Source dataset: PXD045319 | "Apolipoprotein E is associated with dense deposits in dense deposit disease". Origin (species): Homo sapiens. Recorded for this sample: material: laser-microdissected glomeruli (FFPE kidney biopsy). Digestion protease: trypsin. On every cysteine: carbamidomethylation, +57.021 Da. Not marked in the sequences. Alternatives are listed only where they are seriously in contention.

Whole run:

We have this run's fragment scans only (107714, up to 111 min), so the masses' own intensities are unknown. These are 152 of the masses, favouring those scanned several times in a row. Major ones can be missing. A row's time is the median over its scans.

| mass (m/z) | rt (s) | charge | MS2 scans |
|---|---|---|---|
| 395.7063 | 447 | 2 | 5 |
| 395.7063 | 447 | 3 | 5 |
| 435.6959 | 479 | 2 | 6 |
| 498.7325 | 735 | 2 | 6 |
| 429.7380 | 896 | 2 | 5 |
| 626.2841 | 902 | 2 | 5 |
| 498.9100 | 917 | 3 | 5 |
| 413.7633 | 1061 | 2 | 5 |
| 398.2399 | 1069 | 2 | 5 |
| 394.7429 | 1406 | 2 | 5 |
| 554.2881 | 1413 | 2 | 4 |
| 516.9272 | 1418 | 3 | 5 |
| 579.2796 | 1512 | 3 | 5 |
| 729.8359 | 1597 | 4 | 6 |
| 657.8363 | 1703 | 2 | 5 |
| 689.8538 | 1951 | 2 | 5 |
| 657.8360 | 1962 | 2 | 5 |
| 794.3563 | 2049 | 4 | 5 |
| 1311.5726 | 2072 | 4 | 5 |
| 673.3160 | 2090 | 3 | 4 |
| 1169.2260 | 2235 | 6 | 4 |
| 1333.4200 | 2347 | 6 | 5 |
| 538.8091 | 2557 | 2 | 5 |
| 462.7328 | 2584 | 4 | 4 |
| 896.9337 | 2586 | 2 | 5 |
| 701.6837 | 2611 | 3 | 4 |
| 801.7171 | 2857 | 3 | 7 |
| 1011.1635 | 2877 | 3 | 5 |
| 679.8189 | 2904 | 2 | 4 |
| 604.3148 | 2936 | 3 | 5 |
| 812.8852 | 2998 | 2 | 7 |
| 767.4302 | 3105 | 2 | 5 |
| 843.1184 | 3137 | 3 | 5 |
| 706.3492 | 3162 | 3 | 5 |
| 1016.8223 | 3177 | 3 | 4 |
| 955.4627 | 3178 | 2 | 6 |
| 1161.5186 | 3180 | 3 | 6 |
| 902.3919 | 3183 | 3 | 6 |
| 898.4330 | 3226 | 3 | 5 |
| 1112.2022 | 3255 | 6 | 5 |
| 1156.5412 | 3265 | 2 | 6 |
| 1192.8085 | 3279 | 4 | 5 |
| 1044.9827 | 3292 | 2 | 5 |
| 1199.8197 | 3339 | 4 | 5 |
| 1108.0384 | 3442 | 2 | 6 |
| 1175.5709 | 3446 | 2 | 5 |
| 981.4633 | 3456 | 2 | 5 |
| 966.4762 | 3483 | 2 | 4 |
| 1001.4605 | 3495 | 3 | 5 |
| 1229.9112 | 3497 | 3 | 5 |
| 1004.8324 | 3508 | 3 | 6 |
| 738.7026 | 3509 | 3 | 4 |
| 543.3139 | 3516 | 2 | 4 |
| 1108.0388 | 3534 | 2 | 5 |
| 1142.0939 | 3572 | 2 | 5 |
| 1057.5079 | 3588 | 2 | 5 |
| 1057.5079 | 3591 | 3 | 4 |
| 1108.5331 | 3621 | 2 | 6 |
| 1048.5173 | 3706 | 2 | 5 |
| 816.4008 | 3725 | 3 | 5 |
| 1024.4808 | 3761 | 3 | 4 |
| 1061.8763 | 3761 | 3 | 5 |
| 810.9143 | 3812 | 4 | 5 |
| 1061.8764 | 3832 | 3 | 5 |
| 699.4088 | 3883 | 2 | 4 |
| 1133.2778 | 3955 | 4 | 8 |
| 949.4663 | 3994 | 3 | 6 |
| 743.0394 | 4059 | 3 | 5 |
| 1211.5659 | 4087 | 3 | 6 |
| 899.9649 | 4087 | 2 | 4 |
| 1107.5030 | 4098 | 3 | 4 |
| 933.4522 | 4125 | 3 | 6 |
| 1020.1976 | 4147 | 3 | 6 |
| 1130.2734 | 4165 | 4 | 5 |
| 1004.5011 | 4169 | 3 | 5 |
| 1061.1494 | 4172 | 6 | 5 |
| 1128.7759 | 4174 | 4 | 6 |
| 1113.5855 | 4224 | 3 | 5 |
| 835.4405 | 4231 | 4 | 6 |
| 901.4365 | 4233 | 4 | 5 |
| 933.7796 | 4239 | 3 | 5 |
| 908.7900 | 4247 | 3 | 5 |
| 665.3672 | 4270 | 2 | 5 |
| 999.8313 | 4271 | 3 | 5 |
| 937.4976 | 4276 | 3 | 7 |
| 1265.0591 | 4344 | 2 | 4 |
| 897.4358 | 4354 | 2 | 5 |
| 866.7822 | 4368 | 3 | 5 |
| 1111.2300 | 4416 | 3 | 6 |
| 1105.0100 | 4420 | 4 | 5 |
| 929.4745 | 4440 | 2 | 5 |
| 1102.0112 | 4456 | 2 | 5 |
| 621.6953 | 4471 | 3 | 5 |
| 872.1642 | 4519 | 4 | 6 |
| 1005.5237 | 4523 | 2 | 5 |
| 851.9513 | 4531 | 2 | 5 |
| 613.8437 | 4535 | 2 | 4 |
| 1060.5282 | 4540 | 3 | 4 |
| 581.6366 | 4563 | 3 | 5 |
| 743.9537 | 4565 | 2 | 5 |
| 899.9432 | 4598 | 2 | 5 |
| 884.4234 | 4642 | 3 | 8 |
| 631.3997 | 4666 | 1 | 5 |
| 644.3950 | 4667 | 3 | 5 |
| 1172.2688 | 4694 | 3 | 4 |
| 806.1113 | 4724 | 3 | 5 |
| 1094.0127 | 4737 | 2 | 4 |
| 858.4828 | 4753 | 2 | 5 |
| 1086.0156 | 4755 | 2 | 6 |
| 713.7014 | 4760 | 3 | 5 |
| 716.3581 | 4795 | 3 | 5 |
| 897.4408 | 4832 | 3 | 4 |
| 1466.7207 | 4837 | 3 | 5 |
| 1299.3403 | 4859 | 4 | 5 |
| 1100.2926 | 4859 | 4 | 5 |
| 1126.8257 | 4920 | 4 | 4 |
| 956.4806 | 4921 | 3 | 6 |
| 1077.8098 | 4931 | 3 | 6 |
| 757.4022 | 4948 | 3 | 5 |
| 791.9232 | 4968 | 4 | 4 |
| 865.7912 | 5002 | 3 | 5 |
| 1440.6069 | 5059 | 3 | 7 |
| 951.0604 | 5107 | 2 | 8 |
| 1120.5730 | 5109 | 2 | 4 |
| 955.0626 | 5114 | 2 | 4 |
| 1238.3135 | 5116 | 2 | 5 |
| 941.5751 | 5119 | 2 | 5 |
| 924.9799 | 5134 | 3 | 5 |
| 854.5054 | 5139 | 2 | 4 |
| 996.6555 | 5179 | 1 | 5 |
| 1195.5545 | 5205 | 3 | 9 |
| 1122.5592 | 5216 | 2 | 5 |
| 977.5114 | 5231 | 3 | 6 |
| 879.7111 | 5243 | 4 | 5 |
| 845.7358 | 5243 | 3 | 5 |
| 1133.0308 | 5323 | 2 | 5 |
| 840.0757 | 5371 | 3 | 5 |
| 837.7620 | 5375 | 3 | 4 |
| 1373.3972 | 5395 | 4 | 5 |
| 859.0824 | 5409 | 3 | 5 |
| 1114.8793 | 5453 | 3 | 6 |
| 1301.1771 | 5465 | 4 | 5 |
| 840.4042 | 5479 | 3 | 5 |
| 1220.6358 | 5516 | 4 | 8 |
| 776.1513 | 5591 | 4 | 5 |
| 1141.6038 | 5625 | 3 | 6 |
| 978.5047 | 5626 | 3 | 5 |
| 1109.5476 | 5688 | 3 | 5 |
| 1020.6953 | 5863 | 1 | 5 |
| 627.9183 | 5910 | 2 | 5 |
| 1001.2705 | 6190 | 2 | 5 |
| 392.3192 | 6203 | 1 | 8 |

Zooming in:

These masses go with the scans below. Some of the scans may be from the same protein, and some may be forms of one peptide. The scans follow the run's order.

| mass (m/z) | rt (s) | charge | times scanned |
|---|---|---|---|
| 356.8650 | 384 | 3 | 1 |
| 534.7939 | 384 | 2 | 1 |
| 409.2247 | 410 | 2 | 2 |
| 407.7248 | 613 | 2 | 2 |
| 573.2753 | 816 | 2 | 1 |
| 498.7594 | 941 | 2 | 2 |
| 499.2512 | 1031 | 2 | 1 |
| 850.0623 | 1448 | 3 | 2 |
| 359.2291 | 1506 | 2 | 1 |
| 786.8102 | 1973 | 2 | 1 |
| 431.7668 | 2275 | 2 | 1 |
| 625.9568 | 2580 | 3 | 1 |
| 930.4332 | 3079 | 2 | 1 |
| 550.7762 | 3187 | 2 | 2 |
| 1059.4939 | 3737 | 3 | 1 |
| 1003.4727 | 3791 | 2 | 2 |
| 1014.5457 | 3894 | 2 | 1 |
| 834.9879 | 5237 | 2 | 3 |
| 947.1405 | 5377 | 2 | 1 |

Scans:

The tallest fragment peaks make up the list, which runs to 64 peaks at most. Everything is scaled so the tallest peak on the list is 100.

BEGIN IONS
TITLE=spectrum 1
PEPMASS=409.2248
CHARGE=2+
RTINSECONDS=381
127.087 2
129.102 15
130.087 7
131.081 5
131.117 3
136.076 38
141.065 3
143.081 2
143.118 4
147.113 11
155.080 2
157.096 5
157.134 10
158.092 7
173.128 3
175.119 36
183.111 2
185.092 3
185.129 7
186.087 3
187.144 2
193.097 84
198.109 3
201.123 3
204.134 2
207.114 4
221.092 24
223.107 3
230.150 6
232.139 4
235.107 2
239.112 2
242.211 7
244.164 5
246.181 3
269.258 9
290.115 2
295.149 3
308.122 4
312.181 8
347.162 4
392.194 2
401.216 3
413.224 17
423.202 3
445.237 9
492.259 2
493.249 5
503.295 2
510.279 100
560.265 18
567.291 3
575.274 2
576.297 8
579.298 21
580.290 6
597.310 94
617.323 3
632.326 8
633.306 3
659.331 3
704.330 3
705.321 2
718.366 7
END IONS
Hits: unidentified

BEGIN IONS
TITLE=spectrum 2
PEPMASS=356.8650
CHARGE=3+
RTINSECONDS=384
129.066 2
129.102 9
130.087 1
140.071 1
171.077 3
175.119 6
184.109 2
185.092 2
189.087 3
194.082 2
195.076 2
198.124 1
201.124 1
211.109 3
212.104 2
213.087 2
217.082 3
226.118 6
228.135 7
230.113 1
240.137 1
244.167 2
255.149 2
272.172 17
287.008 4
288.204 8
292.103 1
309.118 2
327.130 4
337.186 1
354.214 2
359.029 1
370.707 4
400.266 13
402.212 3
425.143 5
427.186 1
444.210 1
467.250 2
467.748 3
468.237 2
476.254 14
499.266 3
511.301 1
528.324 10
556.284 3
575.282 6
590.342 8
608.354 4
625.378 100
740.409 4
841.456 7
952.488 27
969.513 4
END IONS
Hits:
  VQTDPQKPR (confidence 0.99)
Assigned peaks: 175.119 (y1); 272.172 (y2); 400.266 (y3); 528.324 (y4); 625.378 (y5); 740.409 (y6); 370.707 (y6++); 841.456 (y7); 969.513 (y8); 228.135 (b2); 444.210 (b4); 255.149 (y2-NH3); 511.301 (y4-NH3); 608.354 (y5-NH3); 952.488 (y8-NH3); 476.254 (y8-H2O++); 211.109 (b2-NH3); 427.186 (b4-NH3); 185.092 (internal DP-CO); 189.087 (internal TD-CO); 198.124 (internal PQ-CO); 212.104 (internal QT-H2O); 213.087 (internal DP); 217.082 (internal TD); 226.118 (internal PQ); 230.113 (internal QT); 354.214 (internal PQK)

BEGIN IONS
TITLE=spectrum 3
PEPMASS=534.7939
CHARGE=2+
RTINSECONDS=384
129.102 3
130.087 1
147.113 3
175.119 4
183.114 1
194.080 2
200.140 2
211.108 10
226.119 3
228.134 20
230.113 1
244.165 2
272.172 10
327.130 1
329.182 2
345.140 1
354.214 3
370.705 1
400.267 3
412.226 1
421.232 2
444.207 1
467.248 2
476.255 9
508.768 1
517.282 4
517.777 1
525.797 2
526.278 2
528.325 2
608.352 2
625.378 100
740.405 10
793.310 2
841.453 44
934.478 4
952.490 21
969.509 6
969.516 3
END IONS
The same neutral mass as scan 2, in a different charge state and at about the same time. The peaks in common include scan 2's y2, y3, y4, y5, y6, y6++, y7 and y8.
Hits:
  VQTDPQKPR (confidence 0.99)
Assigned peaks: 175.119 (y1); 272.172 (y2); 400.267 (y3); 528.325 (y4); 625.378 (y5); 740.405 (y6); 370.705 (y6++); 841.453 (y7); 421.232 (y7++); 969.509 (y8); 228.134 (b2); 329.182 (b3); 444.207 (b4); 608.352 (y5-NH3); 412.226 (y7-H2O++); 952.490 (y8-NH3); 476.255 (y8-H2O++); 211.108 (b2-NH3); 200.140 (a2); 526.278 (p-NH3++); 226.119 (internal PQ); 230.113 (internal QT); 327.130 (internal QTD-H2O); 345.140 (internal QTD); 354.214 (internal PQK)

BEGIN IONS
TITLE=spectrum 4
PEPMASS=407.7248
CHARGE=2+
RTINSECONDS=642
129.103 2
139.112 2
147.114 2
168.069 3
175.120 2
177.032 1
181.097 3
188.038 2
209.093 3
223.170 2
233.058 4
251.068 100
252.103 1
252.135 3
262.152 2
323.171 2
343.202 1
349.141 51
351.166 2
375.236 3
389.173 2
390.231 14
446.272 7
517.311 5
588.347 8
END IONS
Hits:
  EPAAAISR (confidence 0.90)
Assigned peaks: 175.120 (y1); 262.152 (y2); 375.236 (y3); 446.272 (y4); 517.311 (y5); 588.347 (y6); 343.202 (y7++); 209.093 (b2-H2O); 351.166 (b4-H2O)

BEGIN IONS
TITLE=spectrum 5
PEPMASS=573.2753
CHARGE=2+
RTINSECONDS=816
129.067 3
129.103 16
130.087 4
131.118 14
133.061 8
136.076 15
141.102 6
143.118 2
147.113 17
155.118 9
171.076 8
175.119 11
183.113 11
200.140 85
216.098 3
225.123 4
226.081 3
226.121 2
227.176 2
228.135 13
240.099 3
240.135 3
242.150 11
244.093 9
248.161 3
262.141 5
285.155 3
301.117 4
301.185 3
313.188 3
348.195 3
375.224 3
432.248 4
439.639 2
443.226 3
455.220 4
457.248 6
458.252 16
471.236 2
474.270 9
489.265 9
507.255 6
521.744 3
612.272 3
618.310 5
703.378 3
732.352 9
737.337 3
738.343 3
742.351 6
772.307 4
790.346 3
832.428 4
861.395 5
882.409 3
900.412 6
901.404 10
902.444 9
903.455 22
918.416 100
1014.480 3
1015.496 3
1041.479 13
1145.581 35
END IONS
Hits:
  NIGENEGGIDK (confidence 0.99)
Assigned peaks: 147.113 (y1); 262.141 (y2); 375.224 (y3); 432.248 (y4); 489.265 (y5); 618.310 (y6); 732.352 (y7); 861.395 (y8); 918.416 (y9); 228.135 (b2); 285.155 (b3); 129.103 (y1-H2O); 130.087 (y1-NH3); 900.412 (y9-H2O); 1014.480 (y10-NH3); 200.140 (a2); 216.098 (internal EN-CO); 226.081 (internal EN-H2O); 244.093 (internal EN); 301.117 (internal GEN)

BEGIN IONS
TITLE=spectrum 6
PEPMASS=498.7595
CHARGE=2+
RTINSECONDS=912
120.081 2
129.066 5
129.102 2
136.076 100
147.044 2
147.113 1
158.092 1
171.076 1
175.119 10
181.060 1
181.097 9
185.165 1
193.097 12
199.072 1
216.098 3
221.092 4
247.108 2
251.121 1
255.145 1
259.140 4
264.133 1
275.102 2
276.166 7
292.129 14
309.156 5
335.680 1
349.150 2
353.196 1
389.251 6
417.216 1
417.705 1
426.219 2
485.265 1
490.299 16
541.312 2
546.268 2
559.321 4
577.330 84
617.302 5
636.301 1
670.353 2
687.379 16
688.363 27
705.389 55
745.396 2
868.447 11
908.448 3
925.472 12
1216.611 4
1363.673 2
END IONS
Hits:
  AGYQSTLTR (confidence 0.99)
Assigned peaks: 175.119 (y1); 276.166 (y2); 389.251 (y3); 490.299 (y4); 577.330 (y5); 705.389 (y6); 353.196 (y6++); 868.447 (y7); 925.472 (y8); 129.066 (b2); 292.129 (b3); 158.092 (y1-NH3); 259.140 (y2-NH3); 559.321 (y5-H2O); 687.379 (y6-H2O); 688.363 (y6-NH3); 426.219 (y7-NH3++); 908.448 (y8-NH3); 264.133 (a3); 193.097 (internal GY-CO); 216.098 (internal QS); 221.092 (internal GY); 349.150 (internal GYQ); 136.076 (immonium Y)

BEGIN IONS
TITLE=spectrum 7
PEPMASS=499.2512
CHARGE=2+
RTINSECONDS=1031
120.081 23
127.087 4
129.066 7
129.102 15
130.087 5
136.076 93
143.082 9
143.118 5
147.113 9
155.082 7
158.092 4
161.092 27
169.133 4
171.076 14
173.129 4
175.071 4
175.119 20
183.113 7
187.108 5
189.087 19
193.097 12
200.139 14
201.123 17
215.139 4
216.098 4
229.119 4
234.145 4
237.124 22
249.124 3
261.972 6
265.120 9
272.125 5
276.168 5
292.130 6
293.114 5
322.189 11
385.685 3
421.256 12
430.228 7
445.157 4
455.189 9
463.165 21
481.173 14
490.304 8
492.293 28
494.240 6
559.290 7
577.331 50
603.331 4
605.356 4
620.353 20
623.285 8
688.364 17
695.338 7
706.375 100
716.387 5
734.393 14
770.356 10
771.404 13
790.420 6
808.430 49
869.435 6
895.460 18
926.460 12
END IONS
Compared with scan 6, the neutral mass is about 0.98 Da heavier. The peaks in common include that scan's b2, b3, y1, y2, y4 and y5. Moved by the same mass: scan 6's y6 to 706.375, y7 to 869.435, y8 to 926.460.
Hits:
  AGYQ(deam)STLTR (confidence 0.99)
Assigned peaks: 175.119 (y1); 276.168 (y2); 490.304 (y4); 577.331 (y5); 706.375 (y6); 869.435 (y7); 926.460 (y8); 129.066 (b2); 292.130 (b3); 158.092 (y1-NH3); 688.364 (y6-H2O); 136.076 (immonium Y)

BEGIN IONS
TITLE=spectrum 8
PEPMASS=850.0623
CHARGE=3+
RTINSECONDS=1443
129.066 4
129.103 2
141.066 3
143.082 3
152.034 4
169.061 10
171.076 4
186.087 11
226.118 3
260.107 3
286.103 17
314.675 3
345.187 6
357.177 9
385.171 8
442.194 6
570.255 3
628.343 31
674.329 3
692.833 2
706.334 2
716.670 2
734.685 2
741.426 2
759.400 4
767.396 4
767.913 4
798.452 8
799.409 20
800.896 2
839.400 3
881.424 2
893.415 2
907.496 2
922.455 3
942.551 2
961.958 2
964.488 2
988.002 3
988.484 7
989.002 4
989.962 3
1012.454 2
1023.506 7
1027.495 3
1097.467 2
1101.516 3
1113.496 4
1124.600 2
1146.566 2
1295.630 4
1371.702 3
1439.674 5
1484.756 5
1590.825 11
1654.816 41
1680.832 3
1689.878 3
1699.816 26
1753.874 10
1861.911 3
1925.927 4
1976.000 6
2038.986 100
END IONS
Hits: no confident match

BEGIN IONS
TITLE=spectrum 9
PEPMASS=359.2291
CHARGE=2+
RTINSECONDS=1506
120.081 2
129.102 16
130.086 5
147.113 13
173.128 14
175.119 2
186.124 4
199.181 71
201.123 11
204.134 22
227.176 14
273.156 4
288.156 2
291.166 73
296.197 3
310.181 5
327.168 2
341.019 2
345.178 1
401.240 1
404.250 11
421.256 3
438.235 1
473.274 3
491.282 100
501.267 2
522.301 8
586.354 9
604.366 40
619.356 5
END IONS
Hits:
  LLSISGK (confidence 0.50)
  LLSLSGK (confidence 0.50)
I/L variants: identical fragment masses.
Assigned peaks (first sequence): 147.113 (y1); 204.134 (y2); 291.166 (y3); 404.250 (y4); 491.282 (y5); 604.366 (y6); 227.176 (b2); 129.102 (y1-H2O); 130.086 (y1-NH3); 186.124 (y2-H2O); 273.156 (y3-H2O); 473.274 (y5-H2O); 586.354 (y6-H2O); 296.197 (b3-H2O); 199.181 (a2); 173.128 (internal LS-CO); 201.123 (internal LS); 288.156 (internal SIS); 345.178 (internal SISG); 401.240 (internal LSIS)

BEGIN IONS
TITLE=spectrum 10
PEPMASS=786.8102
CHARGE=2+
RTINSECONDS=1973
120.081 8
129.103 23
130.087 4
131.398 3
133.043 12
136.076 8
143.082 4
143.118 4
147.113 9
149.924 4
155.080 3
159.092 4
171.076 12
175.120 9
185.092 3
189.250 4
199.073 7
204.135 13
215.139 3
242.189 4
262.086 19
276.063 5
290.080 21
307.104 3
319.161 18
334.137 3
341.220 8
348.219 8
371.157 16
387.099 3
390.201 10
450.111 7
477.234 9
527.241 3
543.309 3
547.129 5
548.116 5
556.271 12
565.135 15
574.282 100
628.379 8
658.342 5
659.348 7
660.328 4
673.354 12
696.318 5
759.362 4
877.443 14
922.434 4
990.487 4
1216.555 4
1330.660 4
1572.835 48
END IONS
Hits:
  CECDMGFVPSADGK (confidence 0.99)
Assigned peaks: 147.113 (y1); 204.135 (y2); 319.161 (y3); 390.201 (y4); 477.234 (y5); 574.282 (y6); 673.354 (y7); 877.443 (y9); 290.080 (b2); 450.111 (b3); 565.135 (b4); 129.103 (y1-H2O); 130.087 (y1-NH3); 556.271 (y6-H2O); 547.129 (b4-H2O); 133.043 (a1); 262.086 (a2); 185.092 (internal PS); 276.063 (internal CD); 371.157 (internal PSAD); 120.081 (immonium F)

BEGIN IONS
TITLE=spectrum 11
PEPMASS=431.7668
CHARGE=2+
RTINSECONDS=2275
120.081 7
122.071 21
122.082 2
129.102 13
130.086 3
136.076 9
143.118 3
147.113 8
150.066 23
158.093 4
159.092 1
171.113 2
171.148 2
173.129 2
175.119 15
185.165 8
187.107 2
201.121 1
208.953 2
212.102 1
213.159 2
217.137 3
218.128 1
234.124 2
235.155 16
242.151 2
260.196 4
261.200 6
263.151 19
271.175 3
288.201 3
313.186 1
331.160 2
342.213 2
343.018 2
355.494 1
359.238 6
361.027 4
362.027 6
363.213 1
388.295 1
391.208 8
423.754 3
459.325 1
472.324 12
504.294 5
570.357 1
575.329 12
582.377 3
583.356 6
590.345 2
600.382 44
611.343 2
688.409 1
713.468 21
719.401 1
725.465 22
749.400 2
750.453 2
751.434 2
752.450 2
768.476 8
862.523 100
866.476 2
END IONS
Hits:
  SRFLALR (confidence 0.95)
Assigned peaks: 175.119 (y1); 288.201 (y2); 359.238 (y3); 472.324 (y4); 391.208 (b3); 504.294 (b4); 575.329 (b5); 688.409 (b6); 158.093 (y1-NH3); 271.175 (y2-NH3); 342.213 (y3-NH3); 363.213 (a3); 862.523 (p); 120.081 (immonium F)

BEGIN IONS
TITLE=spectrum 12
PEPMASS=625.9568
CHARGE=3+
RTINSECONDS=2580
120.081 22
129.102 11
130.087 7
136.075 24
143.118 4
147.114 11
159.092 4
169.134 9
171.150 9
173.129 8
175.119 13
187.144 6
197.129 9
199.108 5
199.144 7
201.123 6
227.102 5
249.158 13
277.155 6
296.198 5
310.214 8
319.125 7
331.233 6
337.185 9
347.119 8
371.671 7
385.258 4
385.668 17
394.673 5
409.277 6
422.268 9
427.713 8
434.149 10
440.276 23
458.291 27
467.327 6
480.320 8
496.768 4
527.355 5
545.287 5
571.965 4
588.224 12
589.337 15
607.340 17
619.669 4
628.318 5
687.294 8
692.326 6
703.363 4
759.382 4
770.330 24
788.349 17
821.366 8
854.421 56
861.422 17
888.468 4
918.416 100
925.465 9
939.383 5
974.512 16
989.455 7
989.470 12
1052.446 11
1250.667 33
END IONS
Hits:
  CWSPGVTVAPEM(ox)CPIR (confidence 0.99)
Assigned peaks: 175.119 (y1); 385.258 (y3); 545.287 (y4); 692.326 (y5); 821.366 (y6); 918.416 (y7); 989.455 (y8); 347.119 (b2); 434.149 (b3); 588.224 (b5); 687.294 (b6); 788.349 (b7); 854.421 (y7-CH4SO); 770.330 (b7-H2O); 319.125 (a2); 159.092 (immonium W)

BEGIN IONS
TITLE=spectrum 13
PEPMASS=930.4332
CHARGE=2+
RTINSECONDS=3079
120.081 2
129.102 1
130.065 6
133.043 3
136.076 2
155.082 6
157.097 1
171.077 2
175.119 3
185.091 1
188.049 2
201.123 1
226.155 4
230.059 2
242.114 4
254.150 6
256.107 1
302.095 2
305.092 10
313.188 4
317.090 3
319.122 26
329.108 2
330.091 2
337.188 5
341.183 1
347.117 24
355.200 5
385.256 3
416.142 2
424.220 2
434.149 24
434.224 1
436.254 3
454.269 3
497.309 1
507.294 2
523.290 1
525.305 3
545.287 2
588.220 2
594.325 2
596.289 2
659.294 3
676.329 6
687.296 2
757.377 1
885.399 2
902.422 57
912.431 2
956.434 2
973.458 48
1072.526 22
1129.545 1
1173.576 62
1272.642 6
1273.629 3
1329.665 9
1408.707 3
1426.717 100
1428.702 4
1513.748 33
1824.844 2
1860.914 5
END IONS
Against scan 12, this peptide measures about 16.00 Da lighter. Recurring here: scan 12's b2, b3, b5, b6, y1, y3 and y4. Shifted by that mass: scan 12's y5 to 676.329, y7 to 902.422, y8 to 973.458.
Hits:
  CWSPGVTVAPEMCPIR (confidence 0.99)
Assigned peaks: 175.119 (y1); 385.256 (y3); 545.287 (y4); 676.329 (y5); 902.422 (y7); 973.458 (y8); 1072.526 (y9); 1173.576 (y10); 1272.642 (y11); 1329.665 (y12); 1426.717 (y13); 1513.748 (y14); 757.377 (y14++); 347.117 (b2); 434.149 (b3); 588.220 (b5); 687.296 (b6); 659.294 (y5-NH3); 885.399 (y7-NH3); 956.434 (y8-NH3); 1408.707 (y13-H2O); 329.108 (b2-H2O); 416.142 (b3-H2O); 133.043 (a1); 319.122 (a2); 129.102 (internal GV-CO); 155.082 (internal PG); 157.097 (internal GV); 185.091 (internal SP); 201.123 (internal VT); 242.114 (internal SPG); 254.150 (internal PGV); 341.183 (internal SPGV); 355.200 (internal PGVT); 454.269 (internal PGVTV); 525.305 (internal PGVTVA)

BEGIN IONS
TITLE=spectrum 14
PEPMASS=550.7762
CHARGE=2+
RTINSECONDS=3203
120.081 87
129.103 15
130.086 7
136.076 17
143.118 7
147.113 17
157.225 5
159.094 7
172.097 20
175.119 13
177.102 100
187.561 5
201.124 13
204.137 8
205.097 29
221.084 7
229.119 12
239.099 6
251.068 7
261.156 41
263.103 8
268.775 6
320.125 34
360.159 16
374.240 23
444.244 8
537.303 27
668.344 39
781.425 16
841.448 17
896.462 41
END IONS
Hits:
  GFDLMYIGGK (confidence 0.99)
Assigned peaks: 147.113 (y1); 204.137 (y2); 261.156 (y3); 374.240 (y4); 537.303 (y5); 668.344 (y6); 781.425 (y7); 896.462 (y8); 205.097 (b2); 320.125 (b3); 129.103 (y1-H2O); 130.086 (y1-NH3); 177.102 (a2); 201.124 (internal DL-CO); 229.119 (internal DL); 263.103 (internal FD); 360.159 (internal DLM); 120.081 (immonium F); 136.076 (immonium Y)

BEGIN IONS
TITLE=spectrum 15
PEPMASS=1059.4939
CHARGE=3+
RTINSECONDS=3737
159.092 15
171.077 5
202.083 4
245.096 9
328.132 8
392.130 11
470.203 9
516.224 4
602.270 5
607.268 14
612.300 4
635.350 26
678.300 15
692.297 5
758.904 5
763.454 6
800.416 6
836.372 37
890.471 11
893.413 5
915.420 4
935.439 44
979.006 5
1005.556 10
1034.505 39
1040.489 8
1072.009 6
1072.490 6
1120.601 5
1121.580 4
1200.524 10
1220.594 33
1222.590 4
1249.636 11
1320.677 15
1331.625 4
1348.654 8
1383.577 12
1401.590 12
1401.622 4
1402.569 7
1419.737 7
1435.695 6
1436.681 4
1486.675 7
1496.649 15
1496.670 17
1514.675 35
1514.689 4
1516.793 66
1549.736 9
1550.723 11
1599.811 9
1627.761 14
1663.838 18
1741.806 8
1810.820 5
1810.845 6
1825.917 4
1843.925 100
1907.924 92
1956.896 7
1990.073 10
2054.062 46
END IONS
Hits: none found

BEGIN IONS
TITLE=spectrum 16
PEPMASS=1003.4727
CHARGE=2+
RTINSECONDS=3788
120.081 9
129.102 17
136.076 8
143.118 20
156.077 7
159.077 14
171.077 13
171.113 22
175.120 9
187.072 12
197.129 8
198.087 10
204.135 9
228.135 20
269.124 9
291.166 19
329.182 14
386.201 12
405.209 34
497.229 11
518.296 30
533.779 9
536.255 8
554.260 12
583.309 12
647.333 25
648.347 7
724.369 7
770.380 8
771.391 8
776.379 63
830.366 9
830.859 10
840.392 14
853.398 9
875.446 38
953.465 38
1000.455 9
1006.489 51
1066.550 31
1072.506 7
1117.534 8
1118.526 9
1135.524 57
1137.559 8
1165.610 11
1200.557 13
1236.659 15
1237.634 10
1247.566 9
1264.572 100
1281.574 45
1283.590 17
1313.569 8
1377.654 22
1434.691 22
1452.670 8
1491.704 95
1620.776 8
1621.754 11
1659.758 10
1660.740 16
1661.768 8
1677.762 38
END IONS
Hits:
  VAGTGEGGLEEMVEELNSGK (confidence 0.99)
Assigned peaks: 204.135 (y2); 291.166 (y3); 405.209 (y4); 518.296 (y5); 647.333 (y6); 776.379 (y7); 875.446 (y8); 1006.489 (y9); 1135.524 (y10); 1264.572 (y11); 1377.654 (y12); 1434.691 (y13); 1491.704 (y14); 1677.762 (y16); 171.113 (b2); 228.135 (b3); 329.182 (b4); 386.201 (b5); 1000.455 (b11); 129.102 (y1-H2O); 1117.534 (y10-H2O); 1247.566 (y11-NH3); 1659.758 (y16-H2O); 1660.740 (y16-NH3); 830.366 (y16-H2O++); 830.859 (y16-NH3++); 497.229 (b6-H2O); 554.260 (b7-H2O); 724.369 (b9-H2O); 853.398 (b10-H2O); 143.118 (a2); 159.077 (internal GT); 187.072 (internal GE)

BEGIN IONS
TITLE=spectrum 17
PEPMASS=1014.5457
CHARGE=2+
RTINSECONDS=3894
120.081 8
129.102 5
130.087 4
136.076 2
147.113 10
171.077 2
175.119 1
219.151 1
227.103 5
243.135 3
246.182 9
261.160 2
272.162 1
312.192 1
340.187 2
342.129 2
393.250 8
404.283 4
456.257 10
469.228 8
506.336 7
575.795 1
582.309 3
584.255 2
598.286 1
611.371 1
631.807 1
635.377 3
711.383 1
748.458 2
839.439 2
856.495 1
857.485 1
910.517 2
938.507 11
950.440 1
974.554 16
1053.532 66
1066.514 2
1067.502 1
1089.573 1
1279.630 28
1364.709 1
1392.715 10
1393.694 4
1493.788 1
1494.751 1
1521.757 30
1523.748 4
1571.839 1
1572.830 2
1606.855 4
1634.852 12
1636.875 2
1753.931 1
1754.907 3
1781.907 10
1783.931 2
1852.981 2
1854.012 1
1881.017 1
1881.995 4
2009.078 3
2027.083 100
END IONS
Hits:
  (carb)-SGLRPGTQVDPEIELFVK (confidence 0.85)
Assigned peaks: 147.113 (y1); 246.182 (y2); 393.250 (y3); 506.336 (y4); 635.377 (y5); 748.458 (y6); 974.554 (y8); 1089.573 (y9); 1571.839 (y14); 1393.694 (b13); 1881.995 (b17); 129.102 (y1-H2O); 130.087 (y1-NH3); 1881.017 (y17-NH3); 631.807 (b12-H2O++); 120.081 (immonium F); 1572.830 (y14 isotope)

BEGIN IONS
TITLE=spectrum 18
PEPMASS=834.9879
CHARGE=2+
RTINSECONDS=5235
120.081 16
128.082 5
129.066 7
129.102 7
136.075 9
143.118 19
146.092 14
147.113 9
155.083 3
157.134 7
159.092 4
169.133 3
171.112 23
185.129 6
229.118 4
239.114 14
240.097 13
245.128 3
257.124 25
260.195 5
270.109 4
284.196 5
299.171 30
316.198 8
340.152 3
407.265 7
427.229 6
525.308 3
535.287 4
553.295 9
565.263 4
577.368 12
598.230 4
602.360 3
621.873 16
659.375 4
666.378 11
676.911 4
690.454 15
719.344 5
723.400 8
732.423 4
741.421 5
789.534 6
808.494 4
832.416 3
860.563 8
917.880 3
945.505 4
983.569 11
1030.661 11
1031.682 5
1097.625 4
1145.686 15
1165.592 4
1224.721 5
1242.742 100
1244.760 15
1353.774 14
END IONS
Hits:
  AVQQPDGLAVLGIFLK (confidence 0.99)
Assigned peaks: 147.113 (y1); 260.195 (y2); 407.265 (y3); 577.368 (y5); 690.454 (y6); 860.563 (y8); 1030.661 (y10); 1145.686 (y11); 1242.742 (y12); 621.873 (y12++); 171.112 (b2); 299.171 (b3); 427.229 (b4); 129.102 (y1-H2O); 1224.721 (y12-H2O); 1353.774 (y13-NH3); 741.421 (y14-NH3++); 143.118 (a2); 157.134 (internal LA-CO); 185.129 (internal LA); 257.124 (internal QQ); 270.109 (internal PDG); 284.196 (internal LAV); 553.295 (internal PDGLAV); 120.081 (immonium F)

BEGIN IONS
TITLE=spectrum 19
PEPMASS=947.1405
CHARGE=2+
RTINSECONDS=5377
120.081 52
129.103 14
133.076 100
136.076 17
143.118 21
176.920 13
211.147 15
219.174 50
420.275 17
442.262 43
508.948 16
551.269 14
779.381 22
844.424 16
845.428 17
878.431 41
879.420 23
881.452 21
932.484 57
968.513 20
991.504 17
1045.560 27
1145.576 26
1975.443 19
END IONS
Hits: unknown

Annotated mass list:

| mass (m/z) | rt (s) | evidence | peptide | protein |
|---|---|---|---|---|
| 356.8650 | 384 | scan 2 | VQTDPQKPR | NPNT |
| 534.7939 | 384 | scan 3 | VQTDPQKPR | NPNT |
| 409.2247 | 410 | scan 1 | not assigned | - |
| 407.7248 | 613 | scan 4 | EPAAAISR | DBNL |
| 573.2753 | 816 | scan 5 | NIGENEGGIDK | GBE1 |
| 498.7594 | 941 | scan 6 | AGYQSTLTR | FBN1 |
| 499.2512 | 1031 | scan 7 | AGYQ(deam)STLTR | FBN1 |
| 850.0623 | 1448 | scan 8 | not assigned | - |
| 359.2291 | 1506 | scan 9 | LLSISGK (I or L uncertain) | IARS1 (or a close relative) |
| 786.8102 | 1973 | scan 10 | CECDMGFVPSADGK | FBN1 |
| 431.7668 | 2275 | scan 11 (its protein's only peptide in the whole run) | SRFLALR | MYCL (or a close relative) (rests on one peptide) |
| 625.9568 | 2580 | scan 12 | CWSPGVTVAPEM(ox)CPIR | FBN1 |
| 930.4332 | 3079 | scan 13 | CWSPGVTVAPEMCPIR | FBN1 |
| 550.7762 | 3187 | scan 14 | GFDLMYIGGK | NPNT |
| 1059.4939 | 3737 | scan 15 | not assigned | - |
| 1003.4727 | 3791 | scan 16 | VAGTGEGGLEEMVEELNSGK | DBNL |
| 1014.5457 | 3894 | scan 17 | (carb)-SGLRPGTQVDPEIELFVK | CLIC2 |
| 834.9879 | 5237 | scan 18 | AVQQPDGLAVLGIFLK | CA2 |
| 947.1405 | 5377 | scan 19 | not assigned | - |

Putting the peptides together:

- Scans 2, 3 and 14: 2 peptides of Nephronectin (NPNT, Q6UXI9). These scans cover residues 200-209 and 374-382 of its 565 residues.
- Scans 4 and 16: 2 peptides of Drebrin-like protein (DBNL, Q9UJU6). These scans cover residues 42-61 and 300-307 of its 430 residues.
- Scans 6, 7, 10, 12 and 13: 3 peptides of Fibrillin-1 (FBN1, P35555). These scans cover residues 365-380, 517-525 and 1429-1442 of its 2871 residues.